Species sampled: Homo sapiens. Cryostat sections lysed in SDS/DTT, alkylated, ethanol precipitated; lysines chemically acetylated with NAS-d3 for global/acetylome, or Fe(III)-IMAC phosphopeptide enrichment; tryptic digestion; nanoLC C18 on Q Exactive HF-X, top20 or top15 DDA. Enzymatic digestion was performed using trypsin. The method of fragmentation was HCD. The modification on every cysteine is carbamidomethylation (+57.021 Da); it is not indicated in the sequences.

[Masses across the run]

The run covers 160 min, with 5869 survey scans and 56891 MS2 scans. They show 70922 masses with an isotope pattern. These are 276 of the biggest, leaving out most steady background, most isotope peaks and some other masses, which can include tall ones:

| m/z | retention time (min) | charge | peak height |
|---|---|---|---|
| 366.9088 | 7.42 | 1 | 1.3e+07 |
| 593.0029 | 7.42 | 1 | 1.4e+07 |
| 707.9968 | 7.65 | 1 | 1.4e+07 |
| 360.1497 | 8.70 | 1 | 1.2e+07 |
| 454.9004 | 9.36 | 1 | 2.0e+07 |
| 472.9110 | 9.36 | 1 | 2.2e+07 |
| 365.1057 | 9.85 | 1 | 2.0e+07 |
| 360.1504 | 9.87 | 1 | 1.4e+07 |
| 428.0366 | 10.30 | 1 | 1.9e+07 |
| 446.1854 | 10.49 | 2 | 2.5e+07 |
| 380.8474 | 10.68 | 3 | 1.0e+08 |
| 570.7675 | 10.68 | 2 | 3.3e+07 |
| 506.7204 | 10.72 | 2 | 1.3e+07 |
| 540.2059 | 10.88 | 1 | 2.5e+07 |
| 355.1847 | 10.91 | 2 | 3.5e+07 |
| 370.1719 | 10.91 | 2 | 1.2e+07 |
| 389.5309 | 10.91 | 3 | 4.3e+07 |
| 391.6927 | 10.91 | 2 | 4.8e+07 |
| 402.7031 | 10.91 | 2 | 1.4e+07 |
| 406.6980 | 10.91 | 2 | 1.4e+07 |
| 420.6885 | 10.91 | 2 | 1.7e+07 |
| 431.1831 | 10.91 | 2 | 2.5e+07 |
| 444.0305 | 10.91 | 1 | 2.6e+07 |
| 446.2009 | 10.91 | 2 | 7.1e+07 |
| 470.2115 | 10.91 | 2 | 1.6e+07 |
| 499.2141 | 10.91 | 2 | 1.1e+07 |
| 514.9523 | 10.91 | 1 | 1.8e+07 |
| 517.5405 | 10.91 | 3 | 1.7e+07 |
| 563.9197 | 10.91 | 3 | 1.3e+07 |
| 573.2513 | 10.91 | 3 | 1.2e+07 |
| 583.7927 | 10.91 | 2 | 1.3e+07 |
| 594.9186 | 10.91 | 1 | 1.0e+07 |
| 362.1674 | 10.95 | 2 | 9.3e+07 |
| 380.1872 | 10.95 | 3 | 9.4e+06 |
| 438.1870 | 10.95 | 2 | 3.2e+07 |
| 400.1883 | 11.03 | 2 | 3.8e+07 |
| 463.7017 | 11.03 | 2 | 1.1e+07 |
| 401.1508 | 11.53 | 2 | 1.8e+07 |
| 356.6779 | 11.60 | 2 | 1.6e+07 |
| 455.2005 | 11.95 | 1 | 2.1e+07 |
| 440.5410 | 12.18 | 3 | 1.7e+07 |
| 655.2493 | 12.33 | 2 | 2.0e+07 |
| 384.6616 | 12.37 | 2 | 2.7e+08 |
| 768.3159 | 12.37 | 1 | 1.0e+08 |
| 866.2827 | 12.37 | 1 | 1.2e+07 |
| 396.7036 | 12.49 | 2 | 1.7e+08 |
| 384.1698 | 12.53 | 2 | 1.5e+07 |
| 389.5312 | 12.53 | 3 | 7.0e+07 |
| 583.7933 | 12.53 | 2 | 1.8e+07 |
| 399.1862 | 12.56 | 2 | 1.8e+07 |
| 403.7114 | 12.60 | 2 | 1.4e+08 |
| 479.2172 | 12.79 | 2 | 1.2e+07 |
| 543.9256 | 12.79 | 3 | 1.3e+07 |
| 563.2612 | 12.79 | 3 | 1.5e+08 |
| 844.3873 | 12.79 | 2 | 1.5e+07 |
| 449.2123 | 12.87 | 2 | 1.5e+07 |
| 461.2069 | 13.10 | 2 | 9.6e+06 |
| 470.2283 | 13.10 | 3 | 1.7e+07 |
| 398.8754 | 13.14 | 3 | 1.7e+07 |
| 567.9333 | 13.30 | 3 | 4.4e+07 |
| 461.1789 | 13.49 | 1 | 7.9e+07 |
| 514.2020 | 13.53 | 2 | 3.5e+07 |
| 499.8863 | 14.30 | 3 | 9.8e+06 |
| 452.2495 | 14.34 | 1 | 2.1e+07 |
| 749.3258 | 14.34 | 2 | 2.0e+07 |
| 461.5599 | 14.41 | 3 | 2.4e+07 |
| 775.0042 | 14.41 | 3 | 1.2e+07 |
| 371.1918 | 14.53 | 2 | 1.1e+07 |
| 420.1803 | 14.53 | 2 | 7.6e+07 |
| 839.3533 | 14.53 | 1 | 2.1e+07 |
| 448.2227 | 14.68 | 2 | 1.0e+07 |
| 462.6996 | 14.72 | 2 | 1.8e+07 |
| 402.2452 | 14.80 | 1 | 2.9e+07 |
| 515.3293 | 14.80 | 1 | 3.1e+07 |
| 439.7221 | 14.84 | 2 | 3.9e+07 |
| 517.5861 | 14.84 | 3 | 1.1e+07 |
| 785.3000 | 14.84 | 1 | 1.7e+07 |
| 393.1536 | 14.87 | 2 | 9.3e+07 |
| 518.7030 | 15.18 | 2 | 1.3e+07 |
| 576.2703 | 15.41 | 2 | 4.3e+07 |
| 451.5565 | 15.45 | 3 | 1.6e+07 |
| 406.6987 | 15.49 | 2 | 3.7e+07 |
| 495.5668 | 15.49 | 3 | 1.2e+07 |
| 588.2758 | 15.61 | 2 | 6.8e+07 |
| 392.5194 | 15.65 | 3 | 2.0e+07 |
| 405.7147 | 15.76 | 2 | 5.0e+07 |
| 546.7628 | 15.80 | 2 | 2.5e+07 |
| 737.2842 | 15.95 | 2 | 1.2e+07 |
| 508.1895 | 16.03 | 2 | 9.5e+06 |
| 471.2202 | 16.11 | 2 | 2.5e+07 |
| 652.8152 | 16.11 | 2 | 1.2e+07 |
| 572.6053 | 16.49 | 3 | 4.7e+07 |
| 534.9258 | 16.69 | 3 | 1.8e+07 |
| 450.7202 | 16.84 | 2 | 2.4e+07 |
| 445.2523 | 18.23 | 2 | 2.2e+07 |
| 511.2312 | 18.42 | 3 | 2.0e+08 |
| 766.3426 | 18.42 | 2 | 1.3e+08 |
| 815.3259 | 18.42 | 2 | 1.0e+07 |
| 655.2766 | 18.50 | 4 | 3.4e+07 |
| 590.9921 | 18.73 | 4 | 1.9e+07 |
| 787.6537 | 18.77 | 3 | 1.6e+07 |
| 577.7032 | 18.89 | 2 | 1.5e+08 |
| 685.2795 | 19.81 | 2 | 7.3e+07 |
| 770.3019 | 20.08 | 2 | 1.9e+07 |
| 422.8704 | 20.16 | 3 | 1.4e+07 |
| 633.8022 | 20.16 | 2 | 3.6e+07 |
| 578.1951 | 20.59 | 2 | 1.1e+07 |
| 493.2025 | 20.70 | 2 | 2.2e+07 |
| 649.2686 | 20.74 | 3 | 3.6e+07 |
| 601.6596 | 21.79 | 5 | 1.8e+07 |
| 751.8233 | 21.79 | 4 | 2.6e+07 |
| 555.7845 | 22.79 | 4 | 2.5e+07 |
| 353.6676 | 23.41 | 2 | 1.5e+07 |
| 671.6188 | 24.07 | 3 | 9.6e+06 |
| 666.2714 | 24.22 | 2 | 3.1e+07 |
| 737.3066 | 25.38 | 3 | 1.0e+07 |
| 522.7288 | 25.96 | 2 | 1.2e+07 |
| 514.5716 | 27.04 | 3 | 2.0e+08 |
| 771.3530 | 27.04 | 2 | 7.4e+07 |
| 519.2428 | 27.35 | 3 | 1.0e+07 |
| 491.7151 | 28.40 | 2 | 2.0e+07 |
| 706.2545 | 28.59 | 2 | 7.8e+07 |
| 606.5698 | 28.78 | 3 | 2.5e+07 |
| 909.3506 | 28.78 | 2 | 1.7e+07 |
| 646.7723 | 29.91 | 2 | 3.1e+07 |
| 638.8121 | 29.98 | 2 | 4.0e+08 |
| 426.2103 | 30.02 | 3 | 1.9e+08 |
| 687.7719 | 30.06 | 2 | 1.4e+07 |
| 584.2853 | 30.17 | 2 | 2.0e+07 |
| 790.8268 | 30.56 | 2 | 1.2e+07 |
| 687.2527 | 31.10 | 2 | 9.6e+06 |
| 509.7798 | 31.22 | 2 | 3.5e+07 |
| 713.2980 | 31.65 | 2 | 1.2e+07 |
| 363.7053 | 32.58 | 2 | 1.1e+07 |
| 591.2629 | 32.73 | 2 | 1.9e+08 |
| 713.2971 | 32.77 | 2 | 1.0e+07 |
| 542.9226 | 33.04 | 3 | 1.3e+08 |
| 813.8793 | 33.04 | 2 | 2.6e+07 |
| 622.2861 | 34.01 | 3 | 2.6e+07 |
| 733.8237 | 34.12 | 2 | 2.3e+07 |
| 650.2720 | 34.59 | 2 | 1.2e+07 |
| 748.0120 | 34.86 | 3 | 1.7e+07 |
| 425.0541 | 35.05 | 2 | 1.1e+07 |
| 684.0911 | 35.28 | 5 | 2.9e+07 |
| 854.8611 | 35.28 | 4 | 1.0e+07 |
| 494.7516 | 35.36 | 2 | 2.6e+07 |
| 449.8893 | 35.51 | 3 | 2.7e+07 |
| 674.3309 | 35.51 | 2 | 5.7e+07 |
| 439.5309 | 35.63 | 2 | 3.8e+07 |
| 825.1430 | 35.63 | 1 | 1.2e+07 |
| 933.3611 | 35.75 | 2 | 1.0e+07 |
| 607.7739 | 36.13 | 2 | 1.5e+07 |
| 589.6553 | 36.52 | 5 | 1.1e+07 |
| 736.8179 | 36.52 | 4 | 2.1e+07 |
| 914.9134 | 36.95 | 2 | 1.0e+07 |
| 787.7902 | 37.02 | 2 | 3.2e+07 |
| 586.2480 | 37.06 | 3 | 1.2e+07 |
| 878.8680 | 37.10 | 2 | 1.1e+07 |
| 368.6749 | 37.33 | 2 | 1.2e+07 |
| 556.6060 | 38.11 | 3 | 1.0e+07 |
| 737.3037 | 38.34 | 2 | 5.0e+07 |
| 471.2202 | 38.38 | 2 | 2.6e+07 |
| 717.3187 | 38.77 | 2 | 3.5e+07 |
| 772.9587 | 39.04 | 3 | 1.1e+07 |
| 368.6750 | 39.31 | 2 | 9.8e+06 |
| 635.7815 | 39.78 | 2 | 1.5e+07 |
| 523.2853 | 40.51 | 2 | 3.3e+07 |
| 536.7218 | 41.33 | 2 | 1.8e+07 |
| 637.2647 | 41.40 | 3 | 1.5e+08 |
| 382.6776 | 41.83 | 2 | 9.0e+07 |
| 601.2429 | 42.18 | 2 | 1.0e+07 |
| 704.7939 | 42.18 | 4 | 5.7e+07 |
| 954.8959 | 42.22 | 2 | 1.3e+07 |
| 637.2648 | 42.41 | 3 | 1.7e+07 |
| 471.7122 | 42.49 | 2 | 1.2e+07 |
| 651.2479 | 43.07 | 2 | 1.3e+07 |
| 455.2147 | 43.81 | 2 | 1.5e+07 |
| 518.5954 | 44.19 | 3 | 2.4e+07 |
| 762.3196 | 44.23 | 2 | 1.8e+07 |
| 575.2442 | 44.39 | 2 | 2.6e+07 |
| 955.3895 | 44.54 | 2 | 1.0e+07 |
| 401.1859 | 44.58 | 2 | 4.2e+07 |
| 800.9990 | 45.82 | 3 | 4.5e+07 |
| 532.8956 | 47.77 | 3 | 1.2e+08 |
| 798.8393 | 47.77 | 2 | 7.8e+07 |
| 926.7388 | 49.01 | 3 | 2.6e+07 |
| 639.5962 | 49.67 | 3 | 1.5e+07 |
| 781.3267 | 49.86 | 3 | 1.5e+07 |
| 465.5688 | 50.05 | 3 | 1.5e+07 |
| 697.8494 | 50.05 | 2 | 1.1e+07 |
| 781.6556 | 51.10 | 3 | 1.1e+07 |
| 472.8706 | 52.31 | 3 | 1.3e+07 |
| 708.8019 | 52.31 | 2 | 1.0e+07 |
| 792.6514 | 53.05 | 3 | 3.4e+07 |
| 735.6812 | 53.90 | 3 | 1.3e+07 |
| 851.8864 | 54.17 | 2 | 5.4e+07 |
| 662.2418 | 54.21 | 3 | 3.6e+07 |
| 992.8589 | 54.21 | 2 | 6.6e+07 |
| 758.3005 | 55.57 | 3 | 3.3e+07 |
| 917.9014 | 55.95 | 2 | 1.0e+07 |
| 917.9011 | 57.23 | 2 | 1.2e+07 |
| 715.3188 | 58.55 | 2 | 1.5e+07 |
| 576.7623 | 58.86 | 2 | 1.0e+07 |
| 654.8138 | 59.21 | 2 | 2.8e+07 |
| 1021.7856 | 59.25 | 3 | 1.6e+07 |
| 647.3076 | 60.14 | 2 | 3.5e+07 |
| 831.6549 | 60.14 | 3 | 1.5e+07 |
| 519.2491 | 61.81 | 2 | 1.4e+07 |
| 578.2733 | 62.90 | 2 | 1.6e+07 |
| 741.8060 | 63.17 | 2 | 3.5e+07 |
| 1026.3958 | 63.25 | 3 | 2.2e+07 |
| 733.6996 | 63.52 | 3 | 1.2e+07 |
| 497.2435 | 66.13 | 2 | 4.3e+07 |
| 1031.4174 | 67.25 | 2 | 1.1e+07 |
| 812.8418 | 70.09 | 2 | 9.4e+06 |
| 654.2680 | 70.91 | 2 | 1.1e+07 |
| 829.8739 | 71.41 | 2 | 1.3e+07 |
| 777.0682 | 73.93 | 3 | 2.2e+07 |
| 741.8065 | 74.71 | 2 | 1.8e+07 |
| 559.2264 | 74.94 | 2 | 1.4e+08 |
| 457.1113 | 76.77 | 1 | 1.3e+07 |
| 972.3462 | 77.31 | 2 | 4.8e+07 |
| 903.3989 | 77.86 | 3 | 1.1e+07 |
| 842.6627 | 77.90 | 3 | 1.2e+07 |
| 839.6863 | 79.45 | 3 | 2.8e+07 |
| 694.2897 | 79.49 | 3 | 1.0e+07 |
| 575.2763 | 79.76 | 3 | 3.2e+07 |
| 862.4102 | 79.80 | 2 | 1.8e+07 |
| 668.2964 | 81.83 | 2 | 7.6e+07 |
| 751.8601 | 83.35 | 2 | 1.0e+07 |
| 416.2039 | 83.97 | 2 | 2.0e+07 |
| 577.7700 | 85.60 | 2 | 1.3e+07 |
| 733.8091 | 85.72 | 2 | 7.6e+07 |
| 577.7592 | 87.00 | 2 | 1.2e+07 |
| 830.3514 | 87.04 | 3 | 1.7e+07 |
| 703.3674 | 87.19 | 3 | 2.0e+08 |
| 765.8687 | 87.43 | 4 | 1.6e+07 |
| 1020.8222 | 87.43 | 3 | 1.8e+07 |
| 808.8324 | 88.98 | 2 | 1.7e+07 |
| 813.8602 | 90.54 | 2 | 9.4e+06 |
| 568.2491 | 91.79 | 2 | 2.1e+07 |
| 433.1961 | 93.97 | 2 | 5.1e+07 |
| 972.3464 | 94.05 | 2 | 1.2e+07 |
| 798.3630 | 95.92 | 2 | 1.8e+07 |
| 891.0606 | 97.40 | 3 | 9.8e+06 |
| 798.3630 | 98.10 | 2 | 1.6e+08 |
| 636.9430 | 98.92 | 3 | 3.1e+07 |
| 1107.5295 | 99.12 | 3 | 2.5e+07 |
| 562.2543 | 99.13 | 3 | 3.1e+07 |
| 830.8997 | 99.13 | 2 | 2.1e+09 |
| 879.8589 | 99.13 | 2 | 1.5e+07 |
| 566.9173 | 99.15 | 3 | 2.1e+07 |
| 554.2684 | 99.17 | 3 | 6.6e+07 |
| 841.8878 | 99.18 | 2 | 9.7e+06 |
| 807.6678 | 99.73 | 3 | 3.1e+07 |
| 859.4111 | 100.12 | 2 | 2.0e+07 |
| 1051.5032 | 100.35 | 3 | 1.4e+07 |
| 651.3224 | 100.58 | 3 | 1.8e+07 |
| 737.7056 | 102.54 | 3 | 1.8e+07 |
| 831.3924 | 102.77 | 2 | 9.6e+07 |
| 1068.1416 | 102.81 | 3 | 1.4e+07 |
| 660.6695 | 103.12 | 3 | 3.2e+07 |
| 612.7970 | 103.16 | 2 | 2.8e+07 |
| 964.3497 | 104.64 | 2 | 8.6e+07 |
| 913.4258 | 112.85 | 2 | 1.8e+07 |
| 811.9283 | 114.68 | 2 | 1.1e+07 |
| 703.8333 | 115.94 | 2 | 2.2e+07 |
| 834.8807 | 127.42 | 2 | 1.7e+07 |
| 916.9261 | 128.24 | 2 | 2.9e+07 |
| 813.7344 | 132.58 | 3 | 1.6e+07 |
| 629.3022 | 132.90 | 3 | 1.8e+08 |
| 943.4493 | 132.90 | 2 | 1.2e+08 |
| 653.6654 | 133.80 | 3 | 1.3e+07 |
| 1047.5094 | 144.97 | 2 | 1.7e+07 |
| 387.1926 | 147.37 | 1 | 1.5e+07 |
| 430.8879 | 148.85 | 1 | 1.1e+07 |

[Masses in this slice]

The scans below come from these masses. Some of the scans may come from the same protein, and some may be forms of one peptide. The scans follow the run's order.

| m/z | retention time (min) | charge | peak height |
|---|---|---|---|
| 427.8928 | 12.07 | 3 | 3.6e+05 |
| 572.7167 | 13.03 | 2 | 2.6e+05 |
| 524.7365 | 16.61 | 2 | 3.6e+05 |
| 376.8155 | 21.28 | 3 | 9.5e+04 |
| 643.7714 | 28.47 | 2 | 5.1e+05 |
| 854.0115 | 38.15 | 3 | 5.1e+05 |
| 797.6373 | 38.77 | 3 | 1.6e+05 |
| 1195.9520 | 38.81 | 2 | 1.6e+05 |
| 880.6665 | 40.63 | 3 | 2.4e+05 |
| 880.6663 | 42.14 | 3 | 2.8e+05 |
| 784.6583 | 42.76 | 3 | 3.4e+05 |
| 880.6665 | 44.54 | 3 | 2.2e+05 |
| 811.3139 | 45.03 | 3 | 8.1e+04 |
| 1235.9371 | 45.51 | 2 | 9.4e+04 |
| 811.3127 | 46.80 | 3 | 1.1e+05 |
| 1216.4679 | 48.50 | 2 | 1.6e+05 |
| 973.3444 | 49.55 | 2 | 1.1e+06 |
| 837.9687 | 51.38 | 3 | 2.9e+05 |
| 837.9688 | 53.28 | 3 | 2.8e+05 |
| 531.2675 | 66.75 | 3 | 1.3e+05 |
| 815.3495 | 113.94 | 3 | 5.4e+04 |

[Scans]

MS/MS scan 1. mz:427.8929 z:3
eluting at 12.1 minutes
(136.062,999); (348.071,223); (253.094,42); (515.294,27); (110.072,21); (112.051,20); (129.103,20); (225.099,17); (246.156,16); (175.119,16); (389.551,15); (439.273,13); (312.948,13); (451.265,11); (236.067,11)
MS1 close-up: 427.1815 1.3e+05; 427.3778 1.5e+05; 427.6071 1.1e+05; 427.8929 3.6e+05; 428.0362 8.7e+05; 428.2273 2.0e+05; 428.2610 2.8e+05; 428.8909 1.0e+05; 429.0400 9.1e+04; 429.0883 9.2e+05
Fragment ions:
- 175.12: y1
- 246.16: y2
- 451.27: y7^2
- 515.29: y8^2
- 389.55: y9^3
- 253.09: b2
- 225.10: a2
- 110.07: Imm-H
Leading candidate: DHQKLEREAR
How sure: probable, 90%
Source protein: Calcium/calmodulin-dependent protein kinase type II subunit alpha (CAMK2A, Q9UQM7) (or a close relative)

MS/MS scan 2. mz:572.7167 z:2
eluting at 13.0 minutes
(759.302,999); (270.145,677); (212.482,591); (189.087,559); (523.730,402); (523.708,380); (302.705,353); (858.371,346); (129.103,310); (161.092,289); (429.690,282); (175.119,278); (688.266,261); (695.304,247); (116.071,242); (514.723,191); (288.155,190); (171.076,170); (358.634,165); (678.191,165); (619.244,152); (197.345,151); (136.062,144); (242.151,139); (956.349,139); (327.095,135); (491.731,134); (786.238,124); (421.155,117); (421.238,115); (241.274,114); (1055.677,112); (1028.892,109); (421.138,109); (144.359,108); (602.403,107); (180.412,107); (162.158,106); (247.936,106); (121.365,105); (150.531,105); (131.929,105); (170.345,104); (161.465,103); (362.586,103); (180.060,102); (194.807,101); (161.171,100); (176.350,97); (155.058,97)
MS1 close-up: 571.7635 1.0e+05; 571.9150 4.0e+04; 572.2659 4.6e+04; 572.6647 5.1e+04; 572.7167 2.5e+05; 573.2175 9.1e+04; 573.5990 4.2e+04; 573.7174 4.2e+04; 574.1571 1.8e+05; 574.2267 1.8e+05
Fragment ions:
- 175.12: y1
- 619.24: y4
- 786.24: y5
- 956.35: y7
- 189.09: b2
- 288.16: b3
- 688.27: y5-98
- 759.30: y6-98
- 858.37: y7-98
- 429.69: y7-98^2
- 171.08: b2-18
- 270.15: b3-18
- 161.09: a2
- 523.73: prec-98^2
Leading candidate: STVAS[Phospho]CM[Oxidation]HR
How sure: secure, 99%
Source protein: Calcium/calmodulin-dependent protein kinase type II subunit alpha (CAMK2A, Q9UQM7)

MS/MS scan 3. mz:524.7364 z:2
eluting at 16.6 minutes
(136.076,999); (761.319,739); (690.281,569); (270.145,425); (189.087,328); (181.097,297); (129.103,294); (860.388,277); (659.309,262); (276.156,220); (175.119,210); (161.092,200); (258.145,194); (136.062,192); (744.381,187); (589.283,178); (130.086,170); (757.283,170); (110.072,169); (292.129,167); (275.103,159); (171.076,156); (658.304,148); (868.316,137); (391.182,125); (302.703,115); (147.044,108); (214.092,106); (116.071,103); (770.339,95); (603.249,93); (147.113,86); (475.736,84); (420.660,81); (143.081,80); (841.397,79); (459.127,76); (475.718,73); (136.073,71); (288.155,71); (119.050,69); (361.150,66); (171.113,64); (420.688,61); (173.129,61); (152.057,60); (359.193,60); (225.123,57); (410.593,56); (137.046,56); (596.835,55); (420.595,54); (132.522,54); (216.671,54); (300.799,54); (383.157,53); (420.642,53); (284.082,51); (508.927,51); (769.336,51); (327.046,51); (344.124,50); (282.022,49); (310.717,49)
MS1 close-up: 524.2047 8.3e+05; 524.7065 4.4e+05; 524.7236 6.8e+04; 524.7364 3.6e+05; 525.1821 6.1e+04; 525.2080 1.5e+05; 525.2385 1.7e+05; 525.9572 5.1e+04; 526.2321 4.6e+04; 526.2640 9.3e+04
Compared with scan 2, this peptide measures about 95.96 Da lighter. Recurring here: scan 2's b2, b3 and y1. Shifted by that mass: scan 2's y5 to 690.28, y7 to 860.39.
Fragment ions:
- 175.12: y1
- 603.25: y4
- 690.28: y5
- 761.32: y6
- 860.39: y7
- 189.09: b2
- 288.16: b3
- 359.19: b4
- 171.08: b2-18
- 270.15: b3-18
- 161.09: a2
- 258.15: int VAS
- 110.07: Imm-H
Leading candidate: STVASCMHR
How sure: secure, 99%
Source protein: Calcium/calmodulin-dependent protein kinase type II subunit alpha (CAMK2A, Q9UQM7)

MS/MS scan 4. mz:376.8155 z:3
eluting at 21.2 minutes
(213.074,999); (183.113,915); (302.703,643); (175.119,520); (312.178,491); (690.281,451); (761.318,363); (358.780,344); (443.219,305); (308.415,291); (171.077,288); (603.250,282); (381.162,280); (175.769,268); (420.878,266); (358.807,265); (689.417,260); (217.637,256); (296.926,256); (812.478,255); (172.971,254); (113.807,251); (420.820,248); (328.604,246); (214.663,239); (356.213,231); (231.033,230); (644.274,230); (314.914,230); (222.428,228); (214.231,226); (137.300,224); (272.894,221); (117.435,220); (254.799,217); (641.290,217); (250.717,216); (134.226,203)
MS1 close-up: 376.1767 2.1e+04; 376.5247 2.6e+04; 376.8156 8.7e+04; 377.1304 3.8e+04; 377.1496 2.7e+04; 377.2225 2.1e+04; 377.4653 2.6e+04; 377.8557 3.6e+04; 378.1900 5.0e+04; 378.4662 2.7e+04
Relative to scan 3, this peptide measures about 79.97 Da heavier. Recurring here: that scan's y1, y4, y5 and y6.
Fragment ions:
- 175.12: y1
- 312.18: y2
- 443.22: y3
- 603.25: y4
- 690.28: y5
- 761.32: y6
- 381.16: y6^2
- 171.08: b2-98
Leading candidate: S[Phospho]TVASCMHR
How sure: favoured, 70%
Next best: ST[Phospho]VASCMHR [outside chance, 25%]
Source protein: Calcium/calmodulin-dependent protein kinase type II subunit alpha (CAMK2A, Q9UQM7)

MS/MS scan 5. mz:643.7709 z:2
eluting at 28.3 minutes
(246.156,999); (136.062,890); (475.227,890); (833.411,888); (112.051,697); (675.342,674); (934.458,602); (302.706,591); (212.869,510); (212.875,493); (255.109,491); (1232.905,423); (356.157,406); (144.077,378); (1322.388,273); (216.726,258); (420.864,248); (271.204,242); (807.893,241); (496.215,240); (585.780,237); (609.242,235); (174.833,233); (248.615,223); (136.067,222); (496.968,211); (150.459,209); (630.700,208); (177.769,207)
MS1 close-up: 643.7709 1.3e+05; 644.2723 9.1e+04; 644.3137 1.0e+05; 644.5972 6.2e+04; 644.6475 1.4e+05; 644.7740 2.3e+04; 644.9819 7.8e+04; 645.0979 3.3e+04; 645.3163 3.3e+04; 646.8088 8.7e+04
Fragment ions:
- 246.16: y2
- 475.23: y5
- 675.34: y7
- 833.41: y9
- 934.46: y10
- 255.11: b3-98
- 356.16: b4-98
Leading candidate: GS[Phospho]QTGTSIGGDAR
How sure: probable, 90%
Source protein: Synemin (SYNM, O15061)

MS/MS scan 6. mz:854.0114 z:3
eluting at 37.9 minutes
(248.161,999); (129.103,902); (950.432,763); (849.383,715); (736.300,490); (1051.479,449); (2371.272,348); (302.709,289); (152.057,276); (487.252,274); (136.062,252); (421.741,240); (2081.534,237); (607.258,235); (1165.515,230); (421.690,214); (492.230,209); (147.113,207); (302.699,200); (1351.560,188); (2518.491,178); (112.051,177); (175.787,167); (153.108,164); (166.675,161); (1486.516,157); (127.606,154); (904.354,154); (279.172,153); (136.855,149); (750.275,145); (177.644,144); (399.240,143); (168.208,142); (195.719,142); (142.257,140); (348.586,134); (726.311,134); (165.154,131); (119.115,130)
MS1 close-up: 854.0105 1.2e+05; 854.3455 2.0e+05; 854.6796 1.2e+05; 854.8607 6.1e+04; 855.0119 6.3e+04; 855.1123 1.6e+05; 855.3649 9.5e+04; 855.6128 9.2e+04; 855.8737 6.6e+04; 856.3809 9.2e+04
Fragment ions:
- 147.11: y1
- 248.16: y2
- 492.23: y4
- 607.26: y5
- 736.30: y6
- 849.38: y7
- 950.43: y8
- 1051.48: y9
- 1165.52: y10
- 487.25: b5
- 129.10: y1-18
- 904.35: b16-17^2
Leading candidate: KSDGVKES[Phospho]S[Phospho]ESTNTTIEDEDTK
How sure: outside chance, 25%
Next best: KSDGVKESS[Phospho]ES[Phospho]TNTTIEDEDTK [outside chance, 25%]; KSDGVKES[Phospho]SES[Phospho]TNTTIEDEDTK [outside chance, 25%]
Source protein: Calcium/calmodulin-dependent protein kinase type II subunit alpha (CAMK2A, Q9UQM7), if the peptide is right

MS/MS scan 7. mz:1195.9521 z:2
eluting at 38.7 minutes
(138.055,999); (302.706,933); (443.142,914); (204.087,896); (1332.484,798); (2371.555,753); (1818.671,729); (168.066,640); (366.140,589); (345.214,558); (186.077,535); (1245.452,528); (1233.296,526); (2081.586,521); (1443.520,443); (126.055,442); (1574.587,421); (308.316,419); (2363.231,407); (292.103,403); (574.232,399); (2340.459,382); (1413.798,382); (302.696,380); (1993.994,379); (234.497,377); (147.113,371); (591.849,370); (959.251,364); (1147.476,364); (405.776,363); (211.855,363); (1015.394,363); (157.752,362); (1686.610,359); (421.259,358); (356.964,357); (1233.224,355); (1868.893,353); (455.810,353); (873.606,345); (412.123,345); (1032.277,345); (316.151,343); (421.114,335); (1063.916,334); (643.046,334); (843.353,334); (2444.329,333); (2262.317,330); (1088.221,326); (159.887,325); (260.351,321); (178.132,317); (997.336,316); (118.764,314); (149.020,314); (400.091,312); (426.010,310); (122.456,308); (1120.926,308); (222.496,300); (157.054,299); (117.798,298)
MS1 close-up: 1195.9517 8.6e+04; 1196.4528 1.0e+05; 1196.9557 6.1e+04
Fragment ions:
- 147.11: y1
- 345.21: y3
- 843.35: y7
- 1015.39: y9
- 1245.45: y11
- 1332.48: y12
- 1574.59: y14
- 574.23: b5
- 1147.48: y11-98
- 1443.52: y13-17
- 443.14: b4-18
Leading candidate: EESDIDQNQSDDGDTETS[Phospho]PTK
How sure: favoured, 80%
Next best: EESDIDQNQSDDGDTET[Phospho]SPTK [outside chance, 5%]
Source protein: Ras-specific guanine nucleotide-releasing factor 1 (RASGRF1, Q13972)

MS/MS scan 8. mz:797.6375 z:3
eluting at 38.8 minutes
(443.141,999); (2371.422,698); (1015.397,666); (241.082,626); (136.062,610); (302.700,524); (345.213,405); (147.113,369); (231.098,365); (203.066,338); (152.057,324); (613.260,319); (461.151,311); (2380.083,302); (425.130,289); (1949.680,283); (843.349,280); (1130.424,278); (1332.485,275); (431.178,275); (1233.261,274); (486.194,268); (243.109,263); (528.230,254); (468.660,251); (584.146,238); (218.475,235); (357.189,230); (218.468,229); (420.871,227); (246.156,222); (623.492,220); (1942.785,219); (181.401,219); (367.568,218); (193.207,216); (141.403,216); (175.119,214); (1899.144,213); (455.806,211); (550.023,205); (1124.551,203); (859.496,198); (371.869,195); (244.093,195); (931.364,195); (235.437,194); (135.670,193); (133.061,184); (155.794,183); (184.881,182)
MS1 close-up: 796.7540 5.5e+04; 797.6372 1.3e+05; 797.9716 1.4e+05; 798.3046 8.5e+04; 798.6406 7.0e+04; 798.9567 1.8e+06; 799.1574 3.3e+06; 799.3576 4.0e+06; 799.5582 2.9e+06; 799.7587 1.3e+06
Fragment ions:
- 147.11: y1
- 345.21: y3
- 613.26: y5
- 843.35: y7
- 1015.40: y9
- 1130.42: y10
- 1332.49: y12
- 461.15: b4
- 931.36: b8
- 241.08: b2-18
- 443.14: b4-18
- 231.10: a2
- 431.18: int SDID
- 486.19: int DQNQ
Leading candidate: EESDIDQNQSDDGDTETS[Phospho]PTK
How sure: favoured, 70%
Next best: EESDIDQNQSDDGDTET[Phospho]SPTK [outside chance, 20%]
Source protein: Ras-specific guanine nucleotide-releasing factor 1 (RASGRF1, Q13972)

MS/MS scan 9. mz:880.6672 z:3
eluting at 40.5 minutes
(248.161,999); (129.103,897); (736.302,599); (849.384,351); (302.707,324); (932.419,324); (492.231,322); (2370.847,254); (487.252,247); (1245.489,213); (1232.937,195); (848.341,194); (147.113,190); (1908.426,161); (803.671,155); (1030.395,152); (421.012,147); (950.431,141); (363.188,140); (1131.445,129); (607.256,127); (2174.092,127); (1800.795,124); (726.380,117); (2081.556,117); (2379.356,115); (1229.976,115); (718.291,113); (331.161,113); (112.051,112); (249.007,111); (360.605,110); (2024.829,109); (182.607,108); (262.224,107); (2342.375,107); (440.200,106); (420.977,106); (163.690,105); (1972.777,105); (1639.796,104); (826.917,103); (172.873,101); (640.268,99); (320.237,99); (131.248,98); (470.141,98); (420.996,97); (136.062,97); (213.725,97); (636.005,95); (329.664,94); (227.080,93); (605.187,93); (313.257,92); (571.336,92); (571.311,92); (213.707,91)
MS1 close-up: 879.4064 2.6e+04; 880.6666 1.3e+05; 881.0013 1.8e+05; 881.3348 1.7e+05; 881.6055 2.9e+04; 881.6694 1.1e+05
Fragment ions:
- 147.11: y1
- 248.16: y2
- 363.19: y3
- 492.23: y4
- 607.26: y5
- 736.30: y6
- 849.38: y7
- 950.43: y8
- 1131.45: y9
- 1245.49: y10
- 331.16: b3
- 487.25: b5
- 129.10: y1-18
- 718.29: y6-18
- 932.42: y8-18
- 726.38: b7-18
Leading candidate: KSDGVKES[Phospho]S[Phospho]ESTNT[Phospho]TIEDEDTK
How sure: outside chance, 10%
Next best: KSDGVKESS[Phospho]ES[Phospho]TNT[Phospho]TIEDEDTK [outside chance, 10%]; KSDGVKES[Phospho]SES[Phospho]TNT[Phospho]TIEDEDTK [outside chance, 10%]; KSDGVKES[Phospho]S[Phospho]ESTNTT[Phospho]IEDEDTK [outside chance, 10%]
Source protein: Calcium/calmodulin-dependent protein kinase type II subunit alpha (CAMK2A, Q9UQM7), if the peptide is right

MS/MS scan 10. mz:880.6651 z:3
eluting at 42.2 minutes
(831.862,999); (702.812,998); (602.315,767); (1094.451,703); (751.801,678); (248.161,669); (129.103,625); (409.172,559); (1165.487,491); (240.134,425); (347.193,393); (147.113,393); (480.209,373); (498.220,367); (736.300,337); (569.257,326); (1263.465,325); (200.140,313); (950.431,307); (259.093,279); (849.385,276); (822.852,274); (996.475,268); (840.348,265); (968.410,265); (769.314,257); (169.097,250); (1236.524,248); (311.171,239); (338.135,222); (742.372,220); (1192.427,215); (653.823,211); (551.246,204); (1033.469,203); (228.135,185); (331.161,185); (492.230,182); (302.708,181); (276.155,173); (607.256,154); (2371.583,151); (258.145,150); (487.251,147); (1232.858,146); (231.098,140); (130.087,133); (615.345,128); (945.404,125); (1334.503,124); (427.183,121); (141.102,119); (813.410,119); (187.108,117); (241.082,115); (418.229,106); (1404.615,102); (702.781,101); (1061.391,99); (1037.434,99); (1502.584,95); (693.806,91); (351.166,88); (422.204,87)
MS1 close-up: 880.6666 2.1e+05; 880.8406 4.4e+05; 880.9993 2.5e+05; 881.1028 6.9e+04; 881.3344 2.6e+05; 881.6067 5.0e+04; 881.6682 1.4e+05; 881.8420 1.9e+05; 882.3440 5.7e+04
Fragment ions:
- 147.11: y1
- 248.16: y2
- 492.23: y4
- 607.26: y5
- 736.30: y6
- 849.39: y7
- 950.43: y8
- 331.16: b3
- 487.25: b5
- 615.35: b6
- 129.10: y1-18
- 130.09: y1-17
- 1033.47: y9-98
- 813.41: b8-18
Leading candidate: KSDGVKESS[Phospho]ES[Phospho]TNT[Phospho]TIEDEDTK
How sure: outside chance, 20%
Next best: KSDGVKES[Phospho]SES[Phospho]TNT[Phospho]TIEDEDTK [outside chance, 15%]; KSDGVKES[Phospho]S[Phospho]ESTNT[Phospho]TIEDEDTK [outside chance, 15%]; KSDGVKESSES[Phospho]T[Phospho]NT[Phospho]TIEDEDTK [outside chance, 10%]
Source protein: Calcium/calmodulin-dependent protein kinase type II subunit alpha (CAMK2A, Q9UQM7), if the peptide is right

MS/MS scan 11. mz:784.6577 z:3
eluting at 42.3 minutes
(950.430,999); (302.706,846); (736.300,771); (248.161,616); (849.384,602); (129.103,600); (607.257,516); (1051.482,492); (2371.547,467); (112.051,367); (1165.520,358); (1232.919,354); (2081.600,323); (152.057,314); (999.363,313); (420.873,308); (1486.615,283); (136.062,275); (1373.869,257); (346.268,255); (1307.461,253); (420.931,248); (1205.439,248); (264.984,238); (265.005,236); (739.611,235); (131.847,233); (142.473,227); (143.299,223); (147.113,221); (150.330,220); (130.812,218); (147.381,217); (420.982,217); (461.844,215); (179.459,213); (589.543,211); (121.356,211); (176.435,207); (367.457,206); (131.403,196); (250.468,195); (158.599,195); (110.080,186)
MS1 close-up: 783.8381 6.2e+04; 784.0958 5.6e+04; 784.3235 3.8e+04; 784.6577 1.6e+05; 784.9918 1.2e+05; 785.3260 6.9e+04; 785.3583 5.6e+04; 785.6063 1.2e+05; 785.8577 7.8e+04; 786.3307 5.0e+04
Fragment ions:
- 147.11: y1
- 248.16: y2
- 607.26: y5
- 736.30: y6
- 849.38: y7
- 950.43: y8
- 1051.48: y9
- 1165.52: y10
- 999.36: b9
- 129.10: y1-18
Leading candidate: SDGVKES[Phospho]SESTNTTIEDEDTK
How sure: uncertain, 40%
Next best: S[Phospho]DGVKESSESTNTTIEDEDTK [outside chance, 30%]; SDGVKESS[Phospho]ESTNTTIEDEDTK [outside chance, 15%]
Source protein: Calcium/calmodulin-dependent protein kinase type II subunit alpha (CAMK2A, Q9UQM7)

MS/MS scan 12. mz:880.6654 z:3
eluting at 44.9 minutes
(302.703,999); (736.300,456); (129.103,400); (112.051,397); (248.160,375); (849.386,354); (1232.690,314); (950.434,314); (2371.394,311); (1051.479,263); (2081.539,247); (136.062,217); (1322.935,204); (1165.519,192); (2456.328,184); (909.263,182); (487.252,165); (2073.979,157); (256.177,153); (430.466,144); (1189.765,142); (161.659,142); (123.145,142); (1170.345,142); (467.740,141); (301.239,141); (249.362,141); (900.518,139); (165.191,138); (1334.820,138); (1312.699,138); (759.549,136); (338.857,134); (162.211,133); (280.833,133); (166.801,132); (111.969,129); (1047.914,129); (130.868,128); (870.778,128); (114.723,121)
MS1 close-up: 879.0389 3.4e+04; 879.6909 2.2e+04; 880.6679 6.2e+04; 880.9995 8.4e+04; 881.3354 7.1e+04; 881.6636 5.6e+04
Fragment ions:
- 248.16: y2
- 736.30: y6
- 849.39: y7
- 950.43: y8
- 1051.48: y9
- 1165.52: y10
- 487.25: b5
- 129.10: y1-18
Leading candidate: KSDGVKES[Phospho]S[Phospho]ES[Phospho]TNTTIEDEDTK
How sure: uncertain, 45%
Next best: KSDGVKES[Phospho]S[Phospho]EST[Phospho]NTTIEDEDTK [outside chance, 10%]; KSDGVKESS[Phospho]ES[Phospho]T[Phospho]NTTIEDEDTK [outside chance, 10%]; KSDGVKES[Phospho]SES[Phospho]T[Phospho]NTTIEDEDTK [outside chance, 10%]
Source protein: Calcium/calmodulin-dependent protein kinase type II subunit alpha (CAMK2A, Q9UQM7), if the peptide is right

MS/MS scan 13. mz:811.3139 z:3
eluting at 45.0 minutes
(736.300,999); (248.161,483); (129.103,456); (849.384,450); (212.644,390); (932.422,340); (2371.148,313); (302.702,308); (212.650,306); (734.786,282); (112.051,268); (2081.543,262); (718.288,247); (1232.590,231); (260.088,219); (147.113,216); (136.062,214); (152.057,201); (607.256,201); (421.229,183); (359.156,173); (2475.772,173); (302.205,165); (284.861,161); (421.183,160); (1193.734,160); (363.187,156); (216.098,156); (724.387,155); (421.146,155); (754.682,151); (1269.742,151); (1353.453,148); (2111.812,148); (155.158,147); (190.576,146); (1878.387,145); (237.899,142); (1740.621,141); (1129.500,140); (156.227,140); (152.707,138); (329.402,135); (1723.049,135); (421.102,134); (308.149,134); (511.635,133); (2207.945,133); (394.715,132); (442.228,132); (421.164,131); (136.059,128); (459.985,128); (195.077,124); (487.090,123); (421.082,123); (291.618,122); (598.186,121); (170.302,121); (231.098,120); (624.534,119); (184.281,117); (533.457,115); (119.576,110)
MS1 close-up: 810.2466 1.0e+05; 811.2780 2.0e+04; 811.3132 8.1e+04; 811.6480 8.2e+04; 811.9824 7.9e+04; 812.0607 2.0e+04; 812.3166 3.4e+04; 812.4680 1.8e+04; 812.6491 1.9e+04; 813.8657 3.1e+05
Fragment ions:
- 147.11: y1
- 248.16: y2
- 363.19: y3
- 607.26: y5
- 736.30: y6
- 849.38: y7
- 260.09: b3
- 359.16: b4
- 129.10: y1-18
- 718.29: y6-18
- 932.42: y8-18
Leading candidate: SDGVKES[Phospho]SES[Phospho]TNTTIEDEDTK
How sure: outside chance, 10%
Next best: SDGVKES[Phospho]S[Phospho]ESTNTTIEDEDTK [outside chance, 10%]; SDGVKESS[Phospho]ES[Phospho]TNTTIEDEDTK [outside chance, 10%]; SDGVKES[Phospho]SEST[Phospho]NTTIEDEDTK [outside chance, 10%]
Source protein: Calcium/calmodulin-dependent protein kinase type II subunit alpha (CAMK2A, Q9UQM7), if the peptide is right

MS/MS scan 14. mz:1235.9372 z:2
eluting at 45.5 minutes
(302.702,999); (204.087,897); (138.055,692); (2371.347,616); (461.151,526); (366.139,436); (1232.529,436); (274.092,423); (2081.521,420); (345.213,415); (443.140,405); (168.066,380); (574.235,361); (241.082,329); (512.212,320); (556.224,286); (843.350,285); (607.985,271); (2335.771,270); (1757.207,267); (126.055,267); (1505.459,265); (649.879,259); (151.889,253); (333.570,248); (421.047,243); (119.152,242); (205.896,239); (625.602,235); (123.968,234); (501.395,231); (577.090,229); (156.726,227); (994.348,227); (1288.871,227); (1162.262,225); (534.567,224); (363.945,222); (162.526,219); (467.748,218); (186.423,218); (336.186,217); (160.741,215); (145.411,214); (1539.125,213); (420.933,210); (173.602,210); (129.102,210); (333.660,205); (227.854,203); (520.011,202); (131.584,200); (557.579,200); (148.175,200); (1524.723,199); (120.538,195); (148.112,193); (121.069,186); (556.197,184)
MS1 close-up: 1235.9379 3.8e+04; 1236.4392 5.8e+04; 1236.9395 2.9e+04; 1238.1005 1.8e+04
Fragment ions:
- 345.21: y3
- 512.21: y4
- 843.35: y7
- 461.15: b4
- 574.24: b5
- 129.10: y1-18
- 241.08: b2-18
- 443.14: b4-18
- 556.22: b5-18
Leading candidate: EESDIDQNQS[Phospho]DDGDTETS[Phospho]PTK
How sure: favoured, 80%
Source protein: Ras-specific guanine nucleotide-releasing factor 1 (RASGRF1, Q13972), if the peptide is right

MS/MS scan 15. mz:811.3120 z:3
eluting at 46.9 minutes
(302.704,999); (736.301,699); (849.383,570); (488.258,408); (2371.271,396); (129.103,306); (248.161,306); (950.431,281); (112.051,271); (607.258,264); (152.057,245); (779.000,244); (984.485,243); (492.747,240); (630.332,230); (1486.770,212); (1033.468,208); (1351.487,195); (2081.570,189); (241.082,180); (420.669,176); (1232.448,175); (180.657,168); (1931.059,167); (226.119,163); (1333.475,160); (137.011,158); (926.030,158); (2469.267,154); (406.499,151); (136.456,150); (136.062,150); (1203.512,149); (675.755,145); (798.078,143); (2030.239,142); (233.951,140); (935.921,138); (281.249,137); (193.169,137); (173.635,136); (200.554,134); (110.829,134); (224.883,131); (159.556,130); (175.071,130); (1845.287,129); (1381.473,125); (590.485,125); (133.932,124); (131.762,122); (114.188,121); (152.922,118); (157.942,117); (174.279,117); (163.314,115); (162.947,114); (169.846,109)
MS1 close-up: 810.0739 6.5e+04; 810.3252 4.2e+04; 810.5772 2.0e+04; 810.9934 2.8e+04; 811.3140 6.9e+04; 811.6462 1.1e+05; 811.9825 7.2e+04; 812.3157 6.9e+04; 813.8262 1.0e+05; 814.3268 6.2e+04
Fragment ions:
- 248.16: y2
- 607.26: y5
- 736.30: y6
- 849.38: y7
- 950.43: y8
- 129.10: y1-18
- 1033.47: y9-98
- 1203.51: b12-98
Leading candidate: S[Phospho]DGVKESSESTNT[Phospho]TIEDEDTK
How sure: outside chance, 15%
Next best: SDGVKES[Phospho]SESTNT[Phospho]TIEDEDTK [outside chance, 10%]; SDGVKESS[Phospho]ESTNT[Phospho]TIEDEDTK [outside chance, 5%]; SDGVKES[Phospho]SES[Phospho]TNTTIEDEDTK [outside chance, 5%]
Source protein: Calcium/calmodulin-dependent protein kinase type II subunit alpha (CAMK2A, Q9UQM7), if the peptide is right

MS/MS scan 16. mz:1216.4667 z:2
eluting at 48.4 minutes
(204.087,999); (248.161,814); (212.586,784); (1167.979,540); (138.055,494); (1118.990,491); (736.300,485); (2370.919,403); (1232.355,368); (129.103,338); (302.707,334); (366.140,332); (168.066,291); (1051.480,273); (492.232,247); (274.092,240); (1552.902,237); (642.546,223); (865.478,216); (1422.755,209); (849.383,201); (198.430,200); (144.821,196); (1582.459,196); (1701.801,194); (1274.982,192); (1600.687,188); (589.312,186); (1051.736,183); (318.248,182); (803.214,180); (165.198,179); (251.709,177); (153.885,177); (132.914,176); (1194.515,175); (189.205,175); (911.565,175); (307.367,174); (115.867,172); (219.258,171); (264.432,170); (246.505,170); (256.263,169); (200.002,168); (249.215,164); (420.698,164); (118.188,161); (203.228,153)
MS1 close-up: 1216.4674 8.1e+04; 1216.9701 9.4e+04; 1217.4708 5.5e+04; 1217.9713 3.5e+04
Fragment ions:
- 248.16: y2
- 492.23: y4
- 736.30: y6
- 849.38: y7
- 1051.48: y9
- 129.10: y1-18
Leading candidate: S[Phospho]DGVKESSES[Phospho]TNTTIEDEDTK
How sure: outside chance, 25%
Next best: S[Phospho]DGVKESS[Phospho]ESTNTTIEDEDTK [outside chance, 20%]; S[Phospho]DGVKES[Phospho]SESTNTTIEDEDTK [outside chance, 15%]; S[Phospho]DGVKESSEST[Phospho]NTTIEDEDTK [outside chance, 10%]
Source protein: Calcium/calmodulin-dependent protein kinase type II subunit alpha (CAMK2A, Q9UQM7), if the peptide is right

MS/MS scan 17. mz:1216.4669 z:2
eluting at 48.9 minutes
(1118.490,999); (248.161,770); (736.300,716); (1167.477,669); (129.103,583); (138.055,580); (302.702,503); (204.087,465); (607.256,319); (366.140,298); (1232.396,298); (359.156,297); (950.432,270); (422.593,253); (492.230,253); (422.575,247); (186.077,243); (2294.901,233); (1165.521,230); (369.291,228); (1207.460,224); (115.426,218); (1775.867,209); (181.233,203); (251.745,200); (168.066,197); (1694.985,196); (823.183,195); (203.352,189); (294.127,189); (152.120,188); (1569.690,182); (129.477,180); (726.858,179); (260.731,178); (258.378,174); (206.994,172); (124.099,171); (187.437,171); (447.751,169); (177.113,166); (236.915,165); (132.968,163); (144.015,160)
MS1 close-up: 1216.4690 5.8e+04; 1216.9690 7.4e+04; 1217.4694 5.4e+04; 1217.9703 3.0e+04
Fragment ions:
- 248.16: y2
- 492.23: y4
- 607.26: y5
- 736.30: y6
- 950.43: y8
- 1165.52: y10
- 359.16: b4
- 129.10: y1-18
- 1167.48: prec-98^2
- 1207.46: prec-18^2
Leading candidate: SDGVKES[Phospho]S[Phospho]ESTNTTIEDEDTK
How sure: outside chance, 25%
Next best: S[Phospho]DGVKES[Phospho]SESTNTTIEDEDTK [outside chance, 15%]; SDGVKES[Phospho]SES[Phospho]TNTTIEDEDTK [outside chance, 10%]; SDGVKESS[Phospho]ES[Phospho]TNTTIEDEDTK [outside chance, 10%]
Source protein: Calcium/calmodulin-dependent protein kinase type II subunit alpha (CAMK2A, Q9UQM7), if the peptide is right

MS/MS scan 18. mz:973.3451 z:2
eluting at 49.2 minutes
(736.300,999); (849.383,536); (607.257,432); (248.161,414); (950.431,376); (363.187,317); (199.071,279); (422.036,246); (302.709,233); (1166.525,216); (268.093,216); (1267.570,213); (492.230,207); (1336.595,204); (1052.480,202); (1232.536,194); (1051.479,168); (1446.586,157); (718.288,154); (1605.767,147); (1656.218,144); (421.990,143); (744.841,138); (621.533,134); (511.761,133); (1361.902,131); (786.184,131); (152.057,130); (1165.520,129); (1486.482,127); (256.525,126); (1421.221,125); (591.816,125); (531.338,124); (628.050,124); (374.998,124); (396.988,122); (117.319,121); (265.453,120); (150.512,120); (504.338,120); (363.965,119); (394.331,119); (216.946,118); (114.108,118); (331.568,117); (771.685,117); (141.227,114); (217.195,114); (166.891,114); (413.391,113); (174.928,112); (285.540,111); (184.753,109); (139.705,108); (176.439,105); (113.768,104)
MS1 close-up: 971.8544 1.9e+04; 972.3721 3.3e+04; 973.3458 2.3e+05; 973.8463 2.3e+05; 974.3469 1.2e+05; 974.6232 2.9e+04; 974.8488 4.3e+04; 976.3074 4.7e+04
Fragment ions:
- 248.16: y2
- 363.19: y3
- 492.23: y4
- 607.26: y5
- 736.30: y6
- 849.38: y7
- 950.43: y8
- 1051.48: y9
- 1165.52: y10
- 718.29: y6-18
- 199.07: b2-98
- 1052.48: y9+i
Leading candidate: ES[Phospho]SES[Phospho]TNTTIEDEDTK
How sure: uncertain, 40%
Next best: ESS[Phospho]ES[Phospho]TNTTIEDEDTK [outside chance, 25%]; ES[Phospho]S[Phospho]ESTNTTIEDEDTK [outside chance, 15%]; ES[Phospho]SEST[Phospho]NTTIEDEDTK [outside chance, 5%]
Source protein: Calcium/calmodulin-dependent protein kinase type II subunit alpha (CAMK2A, Q9UQM7)

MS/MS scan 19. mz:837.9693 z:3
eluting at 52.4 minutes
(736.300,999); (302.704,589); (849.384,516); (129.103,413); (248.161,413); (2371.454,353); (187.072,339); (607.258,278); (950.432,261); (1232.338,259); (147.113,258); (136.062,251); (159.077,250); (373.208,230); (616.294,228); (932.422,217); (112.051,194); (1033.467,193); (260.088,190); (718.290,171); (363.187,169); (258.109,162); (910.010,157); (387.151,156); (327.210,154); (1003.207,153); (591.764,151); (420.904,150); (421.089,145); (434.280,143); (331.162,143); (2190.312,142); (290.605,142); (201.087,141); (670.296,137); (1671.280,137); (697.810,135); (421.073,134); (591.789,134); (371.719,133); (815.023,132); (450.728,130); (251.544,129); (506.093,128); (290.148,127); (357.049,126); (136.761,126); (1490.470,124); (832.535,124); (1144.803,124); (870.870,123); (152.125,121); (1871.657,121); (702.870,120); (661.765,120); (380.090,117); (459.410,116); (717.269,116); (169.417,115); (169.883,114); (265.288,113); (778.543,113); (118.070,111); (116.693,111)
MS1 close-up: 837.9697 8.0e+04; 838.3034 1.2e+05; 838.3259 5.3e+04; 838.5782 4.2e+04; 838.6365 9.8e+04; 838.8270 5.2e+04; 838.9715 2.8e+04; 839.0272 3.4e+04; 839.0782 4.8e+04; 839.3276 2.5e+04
Fragment ions:
- 147.11: y1
- 248.16: y2
- 363.19: y3
- 607.26: y5
- 736.30: y6
- 849.38: y7
- 950.43: y8
- 260.09: b3
- 616.29: b6
- 129.10: y1-18
- 718.29: y6-18
- 932.42: y8-18
- 1033.47: y9-18
Leading candidate: SDGVKES[Phospho]S[Phospho]ES[Phospho]TNTTIEDEDTK
How sure: outside chance, 15%
Next best: SDGVKESS[Phospho]ES[Phospho]T[Phospho]NTTIEDEDTK [outside chance, 10%]; SDGVKES[Phospho]SES[Phospho]T[Phospho]NTTIEDEDTK [outside chance, 10%]; SDGVKES[Phospho]S[Phospho]EST[Phospho]NTTIEDEDTK [outside chance, 10%]
Source protein: Calcium/calmodulin-dependent protein kinase type II subunit alpha (CAMK2A, Q9UQM7), if the peptide is right

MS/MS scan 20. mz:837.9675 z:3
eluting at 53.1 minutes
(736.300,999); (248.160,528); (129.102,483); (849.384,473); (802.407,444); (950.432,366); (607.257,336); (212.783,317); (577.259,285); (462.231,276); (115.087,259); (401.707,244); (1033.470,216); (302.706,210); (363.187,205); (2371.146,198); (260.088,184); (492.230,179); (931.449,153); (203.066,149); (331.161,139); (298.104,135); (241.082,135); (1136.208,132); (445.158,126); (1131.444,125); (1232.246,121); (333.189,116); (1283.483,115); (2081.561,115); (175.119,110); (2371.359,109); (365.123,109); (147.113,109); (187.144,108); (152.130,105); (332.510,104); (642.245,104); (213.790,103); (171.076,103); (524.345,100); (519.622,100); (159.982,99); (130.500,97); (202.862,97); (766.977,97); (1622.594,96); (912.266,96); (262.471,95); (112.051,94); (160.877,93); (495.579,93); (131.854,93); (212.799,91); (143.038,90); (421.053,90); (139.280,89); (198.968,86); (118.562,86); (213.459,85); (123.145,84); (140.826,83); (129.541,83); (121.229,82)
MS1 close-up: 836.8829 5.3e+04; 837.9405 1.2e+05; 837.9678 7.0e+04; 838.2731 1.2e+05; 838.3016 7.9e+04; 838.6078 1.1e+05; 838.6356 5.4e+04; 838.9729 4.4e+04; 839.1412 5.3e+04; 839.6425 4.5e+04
Fragment ions:
- 147.11: y1
- 248.16: y2
- 363.19: y3
- 492.23: y4
- 607.26: y5
- 736.30: y6
- 849.38: y7
- 950.43: y8
- 1131.44: y9
- 203.07: b2
- 260.09: b3
- 129.10: y1-18
- 1033.47: y9-98
- 1283.48: b12-98
- 642.25: b12-98^2
Leading candidate: SDGVKES[Phospho]SES[Phospho]TNT[Phospho]TIEDEDTK
How sure: outside chance, 30%
Next best: SDGVKES[Phospho]S[Phospho]ESTNT[Phospho]TIEDEDTK [outside chance, 25%]; SDGVKESS[Phospho]ES[Phospho]TNT[Phospho]TIEDEDTK [outside chance, 25%]
Source protein: Calcium/calmodulin-dependent protein kinase type II subunit alpha (CAMK2A, Q9UQM7), if the peptide is right

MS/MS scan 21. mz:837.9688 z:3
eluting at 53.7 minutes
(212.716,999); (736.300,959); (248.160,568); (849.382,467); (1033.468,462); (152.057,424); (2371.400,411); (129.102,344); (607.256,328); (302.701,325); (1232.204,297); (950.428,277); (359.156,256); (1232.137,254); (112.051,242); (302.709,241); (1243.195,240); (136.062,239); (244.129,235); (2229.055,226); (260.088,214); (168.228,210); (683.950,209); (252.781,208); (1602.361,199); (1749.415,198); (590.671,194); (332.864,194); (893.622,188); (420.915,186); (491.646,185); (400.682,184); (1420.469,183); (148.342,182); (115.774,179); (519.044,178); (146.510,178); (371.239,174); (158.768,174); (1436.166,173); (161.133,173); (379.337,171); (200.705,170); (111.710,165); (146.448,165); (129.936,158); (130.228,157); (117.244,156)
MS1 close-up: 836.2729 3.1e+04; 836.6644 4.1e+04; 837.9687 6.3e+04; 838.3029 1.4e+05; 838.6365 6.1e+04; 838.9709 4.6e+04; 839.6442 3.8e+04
Fragment ions:
- 248.16: y2
- 607.26: y5
- 736.30: y6
- 849.38: y7
- 950.43: y8
- 260.09: b3
- 359.16: b4
- 244.13: b5^2
- 129.10: y1-18
- 1033.47: y9-98
Leading candidate: SDGVKES[Phospho]SES[Phospho]TNT[Phospho]TIEDEDTK
How sure: outside chance, 15%
Next best: SDGVKES[Phospho]S[Phospho]ES[Phospho]TNTTIEDEDTK [outside chance, 15%]; SDGVKES[Phospho]S[Phospho]ESTNT[Phospho]TIEDEDTK [outside chance, 15%]; SDGVKESS[Phospho]ES[Phospho]TNT[Phospho]TIEDEDTK [outside chance, 10%]
Source protein: Calcium/calmodulin-dependent protein kinase type II subunit alpha (CAMK2A, Q9UQM7), if the peptide is right

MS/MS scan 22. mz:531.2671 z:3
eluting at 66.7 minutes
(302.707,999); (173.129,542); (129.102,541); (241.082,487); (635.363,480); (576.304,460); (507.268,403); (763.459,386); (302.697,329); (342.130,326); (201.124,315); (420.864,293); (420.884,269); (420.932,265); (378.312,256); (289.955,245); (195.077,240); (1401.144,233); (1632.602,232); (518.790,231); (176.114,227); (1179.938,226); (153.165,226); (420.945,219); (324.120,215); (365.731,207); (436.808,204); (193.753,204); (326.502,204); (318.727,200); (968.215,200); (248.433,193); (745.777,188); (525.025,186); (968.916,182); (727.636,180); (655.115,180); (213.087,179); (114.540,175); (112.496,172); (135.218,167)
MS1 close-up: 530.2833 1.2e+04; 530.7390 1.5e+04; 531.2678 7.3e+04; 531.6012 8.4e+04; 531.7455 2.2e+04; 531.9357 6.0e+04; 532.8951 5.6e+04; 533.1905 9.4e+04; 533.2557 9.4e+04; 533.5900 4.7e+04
Fragment ions:
- 507.27: y4
- 635.36: y5
- 763.46: y6
- 518.79: y8^2
- 576.30: y9^2
- 241.08: b2
- 342.13: b3
- 324.12: b3-18
- 213.09: a2
Leading candidate: [Gln->pyro-Glu]-QETVDCLKKFNAR
How sure: secure, 99%
Source protein: Calcium/calmodulin-dependent protein kinase type II subunit alpha (CAMK2A, Q9UQM7) (or a close relative)

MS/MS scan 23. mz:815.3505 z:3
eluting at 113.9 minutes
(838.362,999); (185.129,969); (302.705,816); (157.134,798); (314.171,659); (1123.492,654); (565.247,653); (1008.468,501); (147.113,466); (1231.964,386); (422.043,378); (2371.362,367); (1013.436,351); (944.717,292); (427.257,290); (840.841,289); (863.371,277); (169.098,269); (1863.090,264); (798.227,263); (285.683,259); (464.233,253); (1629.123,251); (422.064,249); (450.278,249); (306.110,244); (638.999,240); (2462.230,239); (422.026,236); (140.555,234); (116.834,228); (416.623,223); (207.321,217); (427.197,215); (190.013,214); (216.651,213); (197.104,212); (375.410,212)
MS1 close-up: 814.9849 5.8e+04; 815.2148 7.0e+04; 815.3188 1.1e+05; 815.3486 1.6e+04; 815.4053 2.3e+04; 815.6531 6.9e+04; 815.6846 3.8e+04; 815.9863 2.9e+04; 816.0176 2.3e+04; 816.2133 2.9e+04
Fragment ions:
- 147.11: y1
- 565.25: y5
- 838.36: y7
- 1008.47: y9
- 1123.49: y10
- 169.10: b2
- 1013.44: b11-98
Leading candidate: APVSVSCGGES[Phospho]PLDGICLSESDK
How sure: uncertain, 40%
Next best: APVS[Phospho]VSCGGESPLDGICLSESDK [outside chance, 25%]; APVSVS[Phospho]CGGESPLDGICLSESDK [outside chance, 20%]
Source protein: Transforming acidic coiled-coil-containing protein 1 (TACC1, O75410)

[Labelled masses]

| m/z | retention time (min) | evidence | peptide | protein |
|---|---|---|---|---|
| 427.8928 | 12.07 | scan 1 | DHQKLEREAR | CAMK2A (or a close relative) |
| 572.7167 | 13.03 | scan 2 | STVAS[Phospho]CM[Oxidation]HR | CAMK2A |
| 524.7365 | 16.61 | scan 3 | STVASCMHR | CAMK2A |
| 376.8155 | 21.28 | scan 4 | S[Phospho]TVASCMHR (site uncertain) | CAMK2A |
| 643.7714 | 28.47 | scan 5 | GS[Phospho]QTGTSIGGDAR | SYNM |
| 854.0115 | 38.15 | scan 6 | KSDGVKES[Phospho]S[Phospho]ESTNTTIEDEDTK (only a guess) | CAMK2A, if the peptide is right |
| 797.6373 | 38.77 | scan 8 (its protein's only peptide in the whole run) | EESDIDQNQSDDGDTETS[Phospho]PTK (site uncertain) | RASGRF1 (rests on one peptide) |
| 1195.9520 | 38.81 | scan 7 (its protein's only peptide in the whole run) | EESDIDQNQSDDGDTETS[Phospho]PTK (site uncertain) | RASGRF1 (rests on one peptide) |
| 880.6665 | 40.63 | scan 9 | KSDGVKES[Phospho]S[Phospho]ESTNT[Phospho]TIEDEDTK (only a guess) | CAMK2A, if the peptide is right |
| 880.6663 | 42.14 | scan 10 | KSDGVKESS[Phospho]ES[Phospho]TNT[Phospho]TIEDEDTK (only a guess) | CAMK2A, if the peptide is right |
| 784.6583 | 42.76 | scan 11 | SDGVKES[Phospho]SESTNTTIEDEDTK (site uncertain) | CAMK2A |
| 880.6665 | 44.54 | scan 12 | KSDGVKES[Phospho]S[Phospho]ES[Phospho]TNTTIEDEDTK (only a guess) | CAMK2A, if the peptide is right |
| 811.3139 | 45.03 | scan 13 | SDGVKES[Phospho]SES[Phospho]TNTTIEDEDTK (only a guess) | CAMK2A, if the peptide is right |
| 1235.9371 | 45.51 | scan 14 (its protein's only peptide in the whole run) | EESDIDQNQS[Phospho]DDGDTETS[Phospho]PTK (uncertain) | RASGRF1, if the peptide is right (rests on one peptide) |
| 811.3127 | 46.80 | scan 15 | S[Phospho]DGVKESSESTNT[Phospho]TIEDEDTK (only a guess) | CAMK2A, if the peptide is right |
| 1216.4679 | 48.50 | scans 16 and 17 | S[Phospho]DGVKESSES[Phospho]TNTTIEDEDTK (only a guess) | CAMK2A, if the peptide is right |
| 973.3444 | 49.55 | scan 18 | ES[Phospho]SES[Phospho]TNTTIEDEDTK (site uncertain) | CAMK2A |
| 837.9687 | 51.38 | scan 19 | SDGVKES[Phospho]S[Phospho]ES[Phospho]TNTTIEDEDTK (only a guess) | CAMK2A, if the peptide is right |
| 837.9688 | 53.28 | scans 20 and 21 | SDGVKES[Phospho]SES[Phospho]TNT[Phospho]TIEDEDTK (only a guess) | CAMK2A, if the peptide is right |
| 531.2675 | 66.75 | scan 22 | [Gln->pyro-Glu]-QETVDCLKKFNAR | CAMK2A (or a close relative) |
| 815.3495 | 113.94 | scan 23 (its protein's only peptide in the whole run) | APVSVSCGGES[Phospho]PLDGICLSESDK (site uncertain) | TACC1 (rests on one peptide) |

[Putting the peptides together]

- Scans 1, 2, 3, 4, 11, 18 and 22: 5 peptides of Calcium/calmodulin-dependent protein kinase type II subunit alpha (CAMK2A, Q9UQM7). These scans cover residues 53-62, 275-296 and 324-344 of its 478 residues. 2 of the peptides could also come from a close relative. Scans 6, 9, 10, 12, 13, 15, 16, 17, 19, 20 and 21 may belong here too.